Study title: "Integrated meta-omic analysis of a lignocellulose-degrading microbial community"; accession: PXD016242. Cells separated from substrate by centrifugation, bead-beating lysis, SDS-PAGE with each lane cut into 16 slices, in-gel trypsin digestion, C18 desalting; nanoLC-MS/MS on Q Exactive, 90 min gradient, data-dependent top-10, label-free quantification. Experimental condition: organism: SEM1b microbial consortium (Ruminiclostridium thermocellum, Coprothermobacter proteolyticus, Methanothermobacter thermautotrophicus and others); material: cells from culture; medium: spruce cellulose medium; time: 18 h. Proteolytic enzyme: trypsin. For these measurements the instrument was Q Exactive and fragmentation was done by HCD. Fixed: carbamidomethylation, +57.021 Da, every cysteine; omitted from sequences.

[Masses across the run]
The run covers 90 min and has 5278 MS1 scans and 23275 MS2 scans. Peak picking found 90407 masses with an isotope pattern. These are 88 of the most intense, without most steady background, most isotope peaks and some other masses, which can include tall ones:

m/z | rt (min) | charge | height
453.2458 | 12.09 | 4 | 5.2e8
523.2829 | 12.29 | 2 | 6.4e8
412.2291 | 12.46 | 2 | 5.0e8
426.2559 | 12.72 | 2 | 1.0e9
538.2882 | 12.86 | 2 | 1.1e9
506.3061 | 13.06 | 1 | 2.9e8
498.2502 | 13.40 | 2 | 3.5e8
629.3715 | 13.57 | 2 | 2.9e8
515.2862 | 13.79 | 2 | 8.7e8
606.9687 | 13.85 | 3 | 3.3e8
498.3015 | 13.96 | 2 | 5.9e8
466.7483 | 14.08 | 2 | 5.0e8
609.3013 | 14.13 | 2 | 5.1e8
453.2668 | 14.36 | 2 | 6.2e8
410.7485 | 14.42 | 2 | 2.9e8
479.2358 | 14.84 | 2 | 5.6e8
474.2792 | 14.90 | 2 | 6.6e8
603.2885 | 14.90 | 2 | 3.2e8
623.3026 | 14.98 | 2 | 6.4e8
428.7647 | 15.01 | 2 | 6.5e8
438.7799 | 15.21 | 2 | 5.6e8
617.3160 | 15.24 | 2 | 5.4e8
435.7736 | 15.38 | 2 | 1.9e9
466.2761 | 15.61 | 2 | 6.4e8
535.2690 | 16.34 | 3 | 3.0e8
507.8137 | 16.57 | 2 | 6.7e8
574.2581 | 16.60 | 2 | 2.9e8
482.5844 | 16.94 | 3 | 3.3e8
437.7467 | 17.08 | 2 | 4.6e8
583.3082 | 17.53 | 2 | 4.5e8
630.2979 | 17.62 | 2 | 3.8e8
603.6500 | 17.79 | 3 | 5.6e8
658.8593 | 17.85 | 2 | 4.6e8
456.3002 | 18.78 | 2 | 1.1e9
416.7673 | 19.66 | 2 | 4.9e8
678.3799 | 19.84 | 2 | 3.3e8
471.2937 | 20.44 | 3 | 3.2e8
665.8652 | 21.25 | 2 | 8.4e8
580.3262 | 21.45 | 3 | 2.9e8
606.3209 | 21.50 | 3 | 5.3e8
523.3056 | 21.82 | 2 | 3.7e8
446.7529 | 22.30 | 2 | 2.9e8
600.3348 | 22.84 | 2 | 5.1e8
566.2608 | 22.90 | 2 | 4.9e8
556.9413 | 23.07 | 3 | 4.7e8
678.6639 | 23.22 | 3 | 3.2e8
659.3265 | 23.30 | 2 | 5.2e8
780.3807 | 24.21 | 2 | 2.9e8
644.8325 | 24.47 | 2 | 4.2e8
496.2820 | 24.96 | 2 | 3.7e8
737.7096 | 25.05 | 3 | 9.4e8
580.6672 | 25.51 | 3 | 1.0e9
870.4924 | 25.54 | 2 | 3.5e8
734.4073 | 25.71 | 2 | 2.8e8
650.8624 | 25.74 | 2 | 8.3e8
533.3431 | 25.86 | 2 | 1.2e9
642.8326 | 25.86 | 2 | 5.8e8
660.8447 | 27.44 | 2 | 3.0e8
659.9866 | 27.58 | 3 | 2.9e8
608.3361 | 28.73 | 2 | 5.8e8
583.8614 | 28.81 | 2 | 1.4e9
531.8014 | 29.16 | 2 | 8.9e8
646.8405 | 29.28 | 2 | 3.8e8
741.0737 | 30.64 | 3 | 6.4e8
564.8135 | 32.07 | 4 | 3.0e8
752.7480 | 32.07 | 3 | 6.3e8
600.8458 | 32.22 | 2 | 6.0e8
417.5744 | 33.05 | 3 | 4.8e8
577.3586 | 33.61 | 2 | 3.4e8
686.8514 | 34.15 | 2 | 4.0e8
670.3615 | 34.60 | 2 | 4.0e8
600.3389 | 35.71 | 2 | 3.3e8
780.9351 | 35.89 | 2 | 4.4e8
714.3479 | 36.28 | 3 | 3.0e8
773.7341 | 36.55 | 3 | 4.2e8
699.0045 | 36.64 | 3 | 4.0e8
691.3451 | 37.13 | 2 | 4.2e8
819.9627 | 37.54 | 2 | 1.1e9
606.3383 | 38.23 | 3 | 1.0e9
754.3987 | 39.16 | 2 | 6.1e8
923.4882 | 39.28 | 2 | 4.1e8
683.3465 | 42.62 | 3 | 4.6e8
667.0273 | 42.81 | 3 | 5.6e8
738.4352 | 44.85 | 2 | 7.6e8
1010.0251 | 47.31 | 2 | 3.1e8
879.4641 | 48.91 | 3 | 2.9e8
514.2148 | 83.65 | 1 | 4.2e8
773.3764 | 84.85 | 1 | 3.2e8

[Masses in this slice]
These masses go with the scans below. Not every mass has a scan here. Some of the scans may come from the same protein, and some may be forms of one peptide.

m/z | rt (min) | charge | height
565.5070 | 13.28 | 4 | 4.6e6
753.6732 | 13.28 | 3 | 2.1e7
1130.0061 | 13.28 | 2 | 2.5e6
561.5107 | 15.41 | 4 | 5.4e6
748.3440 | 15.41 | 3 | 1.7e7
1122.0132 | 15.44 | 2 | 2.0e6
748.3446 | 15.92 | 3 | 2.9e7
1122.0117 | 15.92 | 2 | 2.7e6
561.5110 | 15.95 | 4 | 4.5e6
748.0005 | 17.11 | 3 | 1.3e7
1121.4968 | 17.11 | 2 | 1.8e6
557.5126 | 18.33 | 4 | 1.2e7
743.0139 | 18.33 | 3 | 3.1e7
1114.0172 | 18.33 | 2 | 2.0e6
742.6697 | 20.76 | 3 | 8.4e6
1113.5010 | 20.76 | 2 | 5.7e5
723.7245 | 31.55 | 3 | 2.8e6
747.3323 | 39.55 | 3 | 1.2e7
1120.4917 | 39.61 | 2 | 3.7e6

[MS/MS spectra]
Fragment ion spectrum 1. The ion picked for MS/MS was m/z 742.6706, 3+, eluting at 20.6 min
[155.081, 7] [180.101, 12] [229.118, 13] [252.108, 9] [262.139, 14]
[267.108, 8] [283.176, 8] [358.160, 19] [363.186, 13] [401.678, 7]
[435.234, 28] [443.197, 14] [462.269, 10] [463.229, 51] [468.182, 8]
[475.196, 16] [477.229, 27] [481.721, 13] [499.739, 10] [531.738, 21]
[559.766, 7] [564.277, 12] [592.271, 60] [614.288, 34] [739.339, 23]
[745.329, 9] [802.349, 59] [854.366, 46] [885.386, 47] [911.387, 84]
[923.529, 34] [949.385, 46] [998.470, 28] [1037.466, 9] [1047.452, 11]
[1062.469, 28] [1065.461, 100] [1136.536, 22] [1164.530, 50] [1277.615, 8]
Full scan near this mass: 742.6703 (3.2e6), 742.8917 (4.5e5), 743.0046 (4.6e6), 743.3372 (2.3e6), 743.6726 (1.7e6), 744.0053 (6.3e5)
Likeliest peptide: (pyro)-QTIHEFDGPGVIM(ox)GMHNTDK
Probability correct: 0.99
Source protein: Isocitrate dehydrogenase [NADP] (Cthe_0285, A3DC45, Acetivibrio thermocellus)
Peaks accounted for:
262.14,y2
363.19,y3
477.23,y4
614.29,y5
745.33,y6
802.35,y7
401.68,y7^2
949.39,y8
475.20,y8^2
1062.47,y9
531.74,y9^2
463.23,b4
592.27,b5
739.34,b6
854.37,b7
911.39,b8
1065.46,b10
1164.53,b11
1277.62,b12
885.39,y8-64
443.20,y8-64^2
998.47,y9-64
499.74,y9-64^2
1047.45,b10-18
435.23,a4
564.28,a5
1037.47,a10
1136.54,a11
155.08,internal-GP
252.11,internal-HN
267.11,internal-HE
468.18,internal-HNTD

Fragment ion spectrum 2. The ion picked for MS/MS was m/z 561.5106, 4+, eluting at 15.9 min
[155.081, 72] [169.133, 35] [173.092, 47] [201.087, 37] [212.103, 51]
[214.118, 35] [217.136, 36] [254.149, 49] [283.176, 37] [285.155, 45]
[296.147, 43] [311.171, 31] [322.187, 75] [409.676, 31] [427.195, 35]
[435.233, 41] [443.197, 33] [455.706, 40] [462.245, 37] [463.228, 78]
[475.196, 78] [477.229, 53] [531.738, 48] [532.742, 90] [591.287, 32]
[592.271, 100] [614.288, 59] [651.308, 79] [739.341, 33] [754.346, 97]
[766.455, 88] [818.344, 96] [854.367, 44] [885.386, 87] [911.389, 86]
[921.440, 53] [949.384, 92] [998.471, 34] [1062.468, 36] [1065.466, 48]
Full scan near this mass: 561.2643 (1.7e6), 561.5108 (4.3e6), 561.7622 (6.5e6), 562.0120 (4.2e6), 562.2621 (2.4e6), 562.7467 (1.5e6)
Relative to scan 1, this peptide measures about 17.02 Da heavier. The peaks in common include scan 1's y4, y5, y8, y8^2, y9 and y9^2.
Likeliest peptide: QTIHEFDGPGVIMGM(ox)HNTDK
Probability correct: 0.90
Source protein: Isocitrate dehydrogenase [NADP] (Cthe_0285, A3DC45, Acetivibrio thermocellus)
Peaks accounted for:
477.23,y4
614.29,y5
818.34,y7
409.68,y7^2
949.38,y8
475.20,y8^2
1062.47,y9
531.74,y9^2
591.29,b11^2
173.09,y3-18^2
754.35,y7-64
885.39,y8-64
443.20,y8-64^2
998.47,y9-64
212.10,b2-18
462.25,b4-18
463.23,b4-17
592.27,b5-17
296.15,b5-18^2
739.34,b6-17
854.37,b7-17
427.20,b7-18^2
911.39,b8-17
455.71,b8-18^2
1065.47,b10-17
532.74,b10-18^2
155.08,internal-GP
254.15,internal-PGV
311.17,internal-GPGV

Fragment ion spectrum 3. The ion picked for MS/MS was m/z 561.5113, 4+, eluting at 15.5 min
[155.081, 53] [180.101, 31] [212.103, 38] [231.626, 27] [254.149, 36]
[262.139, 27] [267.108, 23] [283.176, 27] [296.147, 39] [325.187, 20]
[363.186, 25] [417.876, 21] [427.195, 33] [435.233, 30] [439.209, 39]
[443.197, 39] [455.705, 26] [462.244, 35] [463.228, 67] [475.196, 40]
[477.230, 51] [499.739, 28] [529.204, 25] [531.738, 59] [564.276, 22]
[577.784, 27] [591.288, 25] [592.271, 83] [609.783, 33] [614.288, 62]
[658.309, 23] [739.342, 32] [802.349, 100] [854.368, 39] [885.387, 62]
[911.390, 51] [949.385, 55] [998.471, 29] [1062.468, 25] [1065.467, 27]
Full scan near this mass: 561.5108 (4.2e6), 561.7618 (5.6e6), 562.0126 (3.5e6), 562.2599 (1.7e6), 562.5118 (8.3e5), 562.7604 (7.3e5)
The same precursor as scan 2 and at about the same time. A modification may sit on another residue here, which would move the fragments between the two sites. Shared peaks include scan 2's b11^2, y4, y5, y8, y8^2, y9 and y9^2.
Likeliest peptide: QTIHEFDGPGVIM(ox)GMHNTDK
Probability correct: 0.85
Source protein: Isocitrate dehydrogenase [NADP] (Cthe_0285, A3DC45, Acetivibrio thermocellus)
Peaks accounted for:
262.14,y2
363.19,y3
477.23,y4
614.29,y5
802.35,y7
949.39,y8
475.20,y8^2
1062.47,y9
531.74,y9^2
609.78,y11^2
658.31,y12^2
439.21,y12^3
591.29,b11^2
885.39,y8-64
443.20,y8-64^2
998.47,y9-64
499.74,y9-64^2
577.78,y11-64^2
212.10,b2-18
325.19,b3-18
462.24,b4-18
463.23,b4-17
231.63,b4-18^2
592.27,b5-17
296.15,b5-18^2
739.34,b6-17
854.37,b7-17
427.20,b7-18^2
911.39,b8-17
455.71,b8-18^2
1065.47,b10-17
155.08,internal-GP
254.15,internal-PGV
267.11,internal-HE
529.20,internal-HEFD

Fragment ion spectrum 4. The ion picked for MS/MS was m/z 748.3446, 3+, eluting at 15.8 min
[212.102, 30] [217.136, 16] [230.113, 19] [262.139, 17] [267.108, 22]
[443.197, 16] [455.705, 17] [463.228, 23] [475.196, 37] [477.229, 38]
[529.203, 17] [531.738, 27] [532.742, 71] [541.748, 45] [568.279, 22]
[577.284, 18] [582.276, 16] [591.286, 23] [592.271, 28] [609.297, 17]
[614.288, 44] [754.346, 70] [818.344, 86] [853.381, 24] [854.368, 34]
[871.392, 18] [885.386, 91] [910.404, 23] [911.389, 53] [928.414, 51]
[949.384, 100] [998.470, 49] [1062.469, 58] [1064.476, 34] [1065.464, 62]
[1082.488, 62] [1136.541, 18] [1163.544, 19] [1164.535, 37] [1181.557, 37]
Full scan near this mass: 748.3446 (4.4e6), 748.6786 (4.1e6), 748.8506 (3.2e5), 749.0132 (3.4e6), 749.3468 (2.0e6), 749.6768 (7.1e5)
The same neutral mass as scan 2, in a different charge state and at about the same time. Recurring here: scan 2's b11^2, y4, y5, y7, y8, y8^2, y9 and y9^2.
Likeliest peptide: QTIHEFDGPGVIMGM(ox)HNTDK
Probability correct: 0.98
Source protein: Isocitrate dehydrogenase [NADP] (Cthe_0285, A3DC45, Acetivibrio thermocellus)
Peaks accounted for:
262.14,y2
477.23,y4
614.29,y5
818.34,y7
949.38,y8
475.20,y8^2
1062.47,y9
531.74,y9^2
230.11,b2
609.30,b5
871.39,b7
928.41,b8
1082.49,b10
541.75,b10^2
1181.56,b11
591.29,b11^2
754.35,y7-64
885.39,y8-64
443.20,y8-64^2
998.47,y9-64
212.10,b2-18
463.23,b4-17
592.27,b5-17
853.38,b7-18
854.37,b7-17
910.40,b8-18
911.39,b8-17
455.71,b8-18^2
1064.48,b10-18
1065.46,b10-17
532.74,b10-18^2
1163.54,b11-18
1164.54,b11-17
582.28,b11-18^2
267.11,internal-HE
529.20,internal-HEFD

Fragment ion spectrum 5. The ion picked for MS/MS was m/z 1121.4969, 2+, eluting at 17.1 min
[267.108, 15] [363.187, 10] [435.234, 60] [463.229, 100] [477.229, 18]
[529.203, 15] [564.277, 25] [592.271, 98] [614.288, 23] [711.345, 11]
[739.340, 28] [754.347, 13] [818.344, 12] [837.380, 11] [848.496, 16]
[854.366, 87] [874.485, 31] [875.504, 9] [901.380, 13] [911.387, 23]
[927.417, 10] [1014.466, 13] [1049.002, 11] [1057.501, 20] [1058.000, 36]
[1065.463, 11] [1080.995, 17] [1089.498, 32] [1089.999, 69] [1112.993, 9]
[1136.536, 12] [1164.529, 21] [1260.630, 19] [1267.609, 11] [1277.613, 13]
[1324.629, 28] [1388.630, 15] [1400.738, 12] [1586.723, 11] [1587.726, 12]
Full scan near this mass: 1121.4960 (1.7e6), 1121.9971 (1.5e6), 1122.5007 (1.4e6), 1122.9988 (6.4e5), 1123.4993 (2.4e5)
Against scan 1, this peptide measures about 15.99 Da heavier. Recurring here: that scan's b7, b8, b10, b11, b12, y3, y4 and y5. Moved by the same mass: scan 1's y7 to 818.34.
Likeliest peptide: (pyro)-QTIHEFDGPGVIM(ox)GM(ox)HNTDK
Probability correct: 0.99
Source protein: Isocitrate dehydrogenase [NADP] (Cthe_0285, A3DC45, Acetivibrio thermocellus)
Peaks accounted for:
363.19,y3
477.23,y4
614.29,y5
818.34,y7
1388.63,y13
463.23,b4
592.27,b5
739.34,b6
854.37,b7
911.39,b8
1065.46,b10
1164.53,b11
1277.61,b12
754.35,y7-64
901.38,y8-64
1014.47,y9-64
1267.61,y12-64
1324.63,y13-64
1586.72,y15-64
435.23,a4
564.28,a5
711.35,a6
1136.54,a11
1089.50,precursor-64^2
1112.99,precursor-17^2
267.11,internal-HE
529.20,internal-HEFD
1090.00,precursor-64^2 13C
1587.73,y15-64 13C

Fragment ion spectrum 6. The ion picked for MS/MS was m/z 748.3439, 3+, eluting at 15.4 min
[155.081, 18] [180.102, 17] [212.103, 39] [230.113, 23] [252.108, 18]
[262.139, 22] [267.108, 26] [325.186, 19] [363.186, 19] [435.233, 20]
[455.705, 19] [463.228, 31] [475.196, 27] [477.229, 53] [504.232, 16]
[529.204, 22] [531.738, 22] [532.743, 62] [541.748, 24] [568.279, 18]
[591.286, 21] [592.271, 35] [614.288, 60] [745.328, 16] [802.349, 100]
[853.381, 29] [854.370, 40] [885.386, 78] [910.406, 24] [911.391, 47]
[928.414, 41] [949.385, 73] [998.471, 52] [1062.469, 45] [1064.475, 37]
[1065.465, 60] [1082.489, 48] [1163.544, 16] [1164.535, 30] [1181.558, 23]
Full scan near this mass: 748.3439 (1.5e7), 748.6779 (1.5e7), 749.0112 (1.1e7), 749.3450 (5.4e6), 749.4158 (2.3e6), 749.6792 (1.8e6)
The same precursor as scan 4 and at about the same time. A modification may sit on another residue here, which would move the fragments between the two sites. The peaks in common include scan 4's b11^2, y2, y4, y5, y8, y8^2, y9 and y9^2.
Likeliest peptide: QTIHEFDGPGVIM(ox)GMHNTDK
Probability correct: 0.99
Source protein: Isocitrate dehydrogenase [NADP] (Cthe_0285, A3DC45, Acetivibrio thermocellus)
Peaks accounted for:
262.14,y2
363.19,y3
477.23,y4
614.29,y5
745.33,y6
802.35,y7
949.39,y8
475.20,y8^2
1062.47,y9
531.74,y9^2
230.11,b2
928.41,b8
1082.49,b10
541.75,b10^2
1181.56,b11
591.29,b11^2
885.39,y8-64
998.47,y9-64
212.10,b2-18
325.19,b3-18
463.23,b4-17
592.27,b5-17
853.38,b7-18
854.37,b7-17
910.41,b8-18
911.39,b8-17
455.71,b8-18^2
504.23,b9-18^2
1064.48,b10-18
1065.47,b10-17
532.74,b10-18^2
1163.54,b11-18
1164.54,b11-17
155.08,internal-GP
252.11,internal-HN
267.11,internal-HE
529.20,internal-HEFD

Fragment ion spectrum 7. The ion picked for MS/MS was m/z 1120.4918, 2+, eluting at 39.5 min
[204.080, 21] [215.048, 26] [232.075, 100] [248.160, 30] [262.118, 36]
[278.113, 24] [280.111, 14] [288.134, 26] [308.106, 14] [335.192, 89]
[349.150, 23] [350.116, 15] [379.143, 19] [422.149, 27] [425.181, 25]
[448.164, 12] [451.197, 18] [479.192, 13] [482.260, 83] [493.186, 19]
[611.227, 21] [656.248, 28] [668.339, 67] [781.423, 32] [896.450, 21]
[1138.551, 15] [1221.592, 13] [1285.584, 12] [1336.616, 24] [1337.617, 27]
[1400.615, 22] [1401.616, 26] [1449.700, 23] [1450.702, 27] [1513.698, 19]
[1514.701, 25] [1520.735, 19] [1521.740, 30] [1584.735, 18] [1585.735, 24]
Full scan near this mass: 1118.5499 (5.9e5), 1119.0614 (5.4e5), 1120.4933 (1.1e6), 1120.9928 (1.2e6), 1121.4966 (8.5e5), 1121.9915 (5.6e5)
Likeliest peptide: ACFNYALDM(ox)NQDLWFSTK
Probability correct: 0.99
Source protein: Isocitrate dehydrogenase [NADP] (Cthe_0285, A3DC45, Acetivibrio thermocellus)
Peaks accounted for:
248.16,y2
335.19,y3
482.26,y4
668.34,y5
781.42,y6
896.45,y7
1138.55,y9
1285.58,y10
1400.62,y11
1513.70,y12
1584.74,y13
232.08,b2
379.14,b3
493.19,b4
656.25,b5
1221.59,y10-64
1336.62,y11-64
1449.70,y12-64
1520.74,y13-64
204.08,a2
262.12,internal-FN
278.11,internal-NY
280.11,internal-CF-28
308.11,internal-CF
349.15,internal-NYA
422.15,internal-CFN
425.18,internal-FNY
1337.62,y11-64 13C
1401.62,y11 13C
1450.70,y12-64 13C
1514.70,y12 13C
1521.74,y13-64 13C
1585.74,y13 13C

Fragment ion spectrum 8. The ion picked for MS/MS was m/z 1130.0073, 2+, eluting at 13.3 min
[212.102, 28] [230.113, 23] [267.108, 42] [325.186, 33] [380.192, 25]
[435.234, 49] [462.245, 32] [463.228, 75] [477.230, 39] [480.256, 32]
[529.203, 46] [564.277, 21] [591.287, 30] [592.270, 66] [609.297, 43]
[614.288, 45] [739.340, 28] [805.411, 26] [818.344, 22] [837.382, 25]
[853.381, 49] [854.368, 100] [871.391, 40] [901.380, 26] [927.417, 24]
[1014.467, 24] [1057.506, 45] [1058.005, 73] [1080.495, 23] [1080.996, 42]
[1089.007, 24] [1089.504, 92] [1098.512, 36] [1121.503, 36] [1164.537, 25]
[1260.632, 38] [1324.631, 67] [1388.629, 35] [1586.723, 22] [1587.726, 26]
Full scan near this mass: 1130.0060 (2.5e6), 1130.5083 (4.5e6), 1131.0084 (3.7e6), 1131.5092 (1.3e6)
Relative to scan 3, this peptide measures about 15.98 Da heavier. The peaks in common include that scan's b11^2, y4 and y5. Moved by the same mass: that scan's y7 to 818.34.
Likeliest peptide: QTIHEFDGPGVIM(ox)GM(ox)HNTDK
Probability correct: 0.90
Source protein: Isocitrate dehydrogenase [NADP] (Cthe_0285, A3DC45, Acetivibrio thermocellus)
Peaks accounted for:
477.23,y4
614.29,y5
818.34,y7
1388.63,y13
230.11,b2
480.26,b4
609.30,b5
871.39,b7
591.29,b11^2
901.38,y8-64
1014.47,y9-64
1324.63,y13-64
1586.72,y15-64
212.10,b2-18
325.19,b3-18
462.25,b4-18
463.23,b4-17
592.27,b5-17
739.34,b6-17
853.38,b7-18
854.37,b7-17
1164.54,b11-17
1121.50,precursor-17^2
267.11,internal-HE
380.19,internal-IHE
529.20,internal-HEFD
1587.73,y15-64 13C

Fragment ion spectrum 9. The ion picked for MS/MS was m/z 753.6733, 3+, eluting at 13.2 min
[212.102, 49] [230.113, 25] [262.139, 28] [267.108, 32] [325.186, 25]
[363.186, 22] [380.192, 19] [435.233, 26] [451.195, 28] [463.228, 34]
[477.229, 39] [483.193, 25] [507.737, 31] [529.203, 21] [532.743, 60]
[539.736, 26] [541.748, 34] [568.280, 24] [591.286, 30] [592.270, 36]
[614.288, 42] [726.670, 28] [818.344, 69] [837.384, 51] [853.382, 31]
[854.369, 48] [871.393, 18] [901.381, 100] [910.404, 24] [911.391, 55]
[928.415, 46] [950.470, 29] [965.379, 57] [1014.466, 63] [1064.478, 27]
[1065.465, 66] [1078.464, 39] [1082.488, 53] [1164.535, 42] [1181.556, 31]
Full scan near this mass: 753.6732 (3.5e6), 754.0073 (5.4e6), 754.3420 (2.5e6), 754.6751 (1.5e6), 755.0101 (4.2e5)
The same neutral mass as scan 8, at another charge and at about the same time. Recurring here: that scan's b2, b7, b11^2, y4, y5 and y7.
Likeliest peptide: QTIHEFDGPGVIM(ox)GM(ox)HNTDK
Probability correct: 0.99
Source protein: Isocitrate dehydrogenase [NADP] (Cthe_0285, A3DC45, Acetivibrio thermocellus)
Peaks accounted for:
262.14,y2
363.19,y3
477.23,y4
614.29,y5
818.34,y7
965.38,y8
483.19,y8^2
1078.46,y9
539.74,y9^2
230.11,b2
871.39,b7
928.42,b8
1082.49,b10
541.75,b10^2
1181.56,b11
591.29,b11^2
901.38,y8-64
451.20,y8-64^2
1014.47,y9-64
507.74,y9-64^2
212.10,b2-18
325.19,b3-18
463.23,b4-17
592.27,b5-17
853.38,b7-18
854.37,b7-17
910.40,b8-18
911.39,b8-17
1064.48,b10-18
1065.47,b10-17
532.74,b10-18^2
1164.54,b11-17
267.11,internal-HE
380.19,internal-IHE
529.20,internal-HEFD

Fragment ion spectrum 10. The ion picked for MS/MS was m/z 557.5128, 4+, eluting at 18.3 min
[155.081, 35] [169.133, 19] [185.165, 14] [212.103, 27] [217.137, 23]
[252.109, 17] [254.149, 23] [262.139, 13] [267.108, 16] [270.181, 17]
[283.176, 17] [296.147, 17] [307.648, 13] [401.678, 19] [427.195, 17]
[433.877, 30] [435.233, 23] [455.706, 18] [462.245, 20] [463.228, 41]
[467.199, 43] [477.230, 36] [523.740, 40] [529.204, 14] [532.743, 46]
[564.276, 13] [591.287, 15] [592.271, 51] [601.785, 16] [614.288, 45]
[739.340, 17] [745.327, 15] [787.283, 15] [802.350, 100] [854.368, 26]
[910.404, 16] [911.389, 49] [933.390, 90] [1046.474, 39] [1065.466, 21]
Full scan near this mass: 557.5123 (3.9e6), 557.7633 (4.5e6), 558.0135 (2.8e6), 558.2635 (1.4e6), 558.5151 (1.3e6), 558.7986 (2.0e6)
Relative to scan 6, the neutral mass is about 15.99 Da lighter. Shared peaks include scan 6's b11^2, y2, y4, y5, y6 and y7. Moved by the same mass, divided by the ion's charge: that scan's y8 to 933.39, y8^2 to 467.20, y9 to 1046.47, y9^2 to 523.74.
Likeliest peptide: QTIHEFDGPGVIMGMHNTDK
Probability correct: 0.90
Source protein: Isocitrate dehydrogenase [NADP] (Cthe_0285, A3DC45, Acetivibrio thermocellus)
Peaks accounted for:
262.14,y2
477.23,y4
614.29,y5
307.65,y5^2
745.33,y6
802.35,y7
401.68,y7^2
933.39,y8
467.20,y8^2
1046.47,y9
523.74,y9^2
601.79,y11^2
433.88,y12^3
591.29,b11^2
212.10,b2-18
462.25,b4-18
463.23,b4-17
592.27,b5-17
296.15,b5-18^2
739.34,b6-17
854.37,b7-17
427.20,b7-18^2
910.40,b8-18
911.39,b8-17
455.71,b8-18^2
1065.47,b10-17
532.74,b10-18^2
155.08,internal-GP
252.11,internal-HN
254.15,internal-PGV
267.11,internal-HE
270.18,internal-GVI
529.20,internal-HEFD

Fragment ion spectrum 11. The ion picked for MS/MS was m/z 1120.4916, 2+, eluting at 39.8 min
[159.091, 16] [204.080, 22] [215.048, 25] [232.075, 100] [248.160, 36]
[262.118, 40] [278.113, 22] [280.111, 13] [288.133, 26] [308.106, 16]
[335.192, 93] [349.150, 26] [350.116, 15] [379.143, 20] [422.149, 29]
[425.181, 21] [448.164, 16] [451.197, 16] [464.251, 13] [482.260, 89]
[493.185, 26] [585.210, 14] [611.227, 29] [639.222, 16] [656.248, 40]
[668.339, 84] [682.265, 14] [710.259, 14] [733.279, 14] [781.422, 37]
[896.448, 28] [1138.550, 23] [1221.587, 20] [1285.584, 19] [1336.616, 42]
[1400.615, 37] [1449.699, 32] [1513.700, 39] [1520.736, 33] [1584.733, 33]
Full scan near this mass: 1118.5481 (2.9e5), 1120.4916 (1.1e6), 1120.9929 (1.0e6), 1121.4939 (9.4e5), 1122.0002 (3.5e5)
Same precursor as scan 7 and at about the same time. Recurring here: scan 7's y5, y6, y7, y9, y10, y11, y12 and y13.
Likeliest peptide: ACFNYALDM(ox)NQDLWFSTK
Probability correct: 0.99
Source protein: Isocitrate dehydrogenase [NADP] (Cthe_0285, A3DC45, Acetivibrio thermocellus)
Peaks accounted for:
248.16,y2
335.19,y3
482.26,y4
668.34,y5
781.42,y6
896.45,y7
1138.55,y9
1285.58,y10
1400.62,y11
1513.70,y12
1584.73,y13
232.08,b2
379.14,b3
493.19,b4
656.25,b5
464.25,y4-18
1221.59,y10-64
1336.62,y11-64
1449.70,y12-64
1520.74,y13-64
639.22,b5-17
710.26,b6-17
204.08,a2
262.12,internal-FN
278.11,internal-NY
280.11,internal-CF-28
308.11,internal-CF
349.15,internal-NYA
422.15,internal-CFN
425.18,internal-FNY
585.21,internal-CFNY
159.09,immonium W

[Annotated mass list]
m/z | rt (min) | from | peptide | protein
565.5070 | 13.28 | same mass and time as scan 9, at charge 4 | QTIHEFDGPGVIM(ox)GM(ox)HNTDK | Isocitrate dehydrogenase [NADP] (A3DC45)
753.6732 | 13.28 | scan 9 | QTIHEFDGPGVIM(ox)GM(ox)HNTDK | Isocitrate dehydrogenase [NADP] (A3DC45)
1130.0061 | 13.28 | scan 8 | QTIHEFDGPGVIM(ox)GM(ox)HNTDK | Isocitrate dehydrogenase [NADP] (A3DC45)
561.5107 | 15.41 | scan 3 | QTIHEFDGPGVIM(ox)GMHNTDK | Isocitrate dehydrogenase [NADP] (A3DC45)
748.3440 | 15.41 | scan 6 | QTIHEFDGPGVIM(ox)GMHNTDK | Isocitrate dehydrogenase [NADP] (A3DC45)
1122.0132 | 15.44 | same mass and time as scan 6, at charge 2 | QTIHEFDGPGVIM(ox)GMHNTDK | Isocitrate dehydrogenase [NADP] (A3DC45)
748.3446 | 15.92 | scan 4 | QTIHEFDGPGVIMGM(ox)HNTDK | Isocitrate dehydrogenase [NADP] (A3DC45)
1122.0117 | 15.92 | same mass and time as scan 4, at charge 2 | QTIHEFDGPGVIMGM(ox)HNTDK | Isocitrate dehydrogenase [NADP] (A3DC45)
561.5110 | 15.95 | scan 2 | QTIHEFDGPGVIMGM(ox)HNTDK | Isocitrate dehydrogenase [NADP] (A3DC45)
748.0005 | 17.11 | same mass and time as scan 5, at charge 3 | (pyro)-QTIHEFDGPGVIM(ox)GM(ox)HNTDK | Isocitrate dehydrogenase [NADP] (A3DC45)
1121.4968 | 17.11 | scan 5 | (pyro)-QTIHEFDGPGVIM(ox)GM(ox)HNTDK | Isocitrate dehydrogenase [NADP] (A3DC45)
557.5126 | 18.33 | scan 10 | QTIHEFDGPGVIMGMHNTDK | Isocitrate dehydrogenase [NADP] (A3DC45)
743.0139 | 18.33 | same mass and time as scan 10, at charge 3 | QTIHEFDGPGVIMGMHNTDK | Isocitrate dehydrogenase [NADP] (A3DC45)
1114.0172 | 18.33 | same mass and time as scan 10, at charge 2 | QTIHEFDGPGVIMGMHNTDK | Isocitrate dehydrogenase [NADP] (A3DC45)
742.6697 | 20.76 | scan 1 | (pyro)-QTIHEFDGPGVIM(ox)GMHNTDK | Isocitrate dehydrogenase [NADP] (A3DC45)
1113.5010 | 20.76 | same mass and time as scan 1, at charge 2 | (pyro)-QTIHEFDGPGVIM(ox)GMHNTDK | Isocitrate dehydrogenase [NADP] (A3DC45)
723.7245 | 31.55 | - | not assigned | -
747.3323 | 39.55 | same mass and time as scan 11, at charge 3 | ACFNYALDM(ox)NQDLWFSTK | Isocitrate dehydrogenase [NADP] (A3DC45)
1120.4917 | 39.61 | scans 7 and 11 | ACFNYALDM(ox)NQDLWFSTK | Isocitrate dehydrogenase [NADP] (A3DC45)

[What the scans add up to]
- Scans 1, 2, 3, 4, 5, 6, 7, 8, 9, 10 and 11: 2 peptides of Isocitrate dehydrogenase [NADP] (Cthe_0285, A3DC45, Acetivibrio thermocellus). These scans cover residues 166-185 and 193-210 of its 402 residues.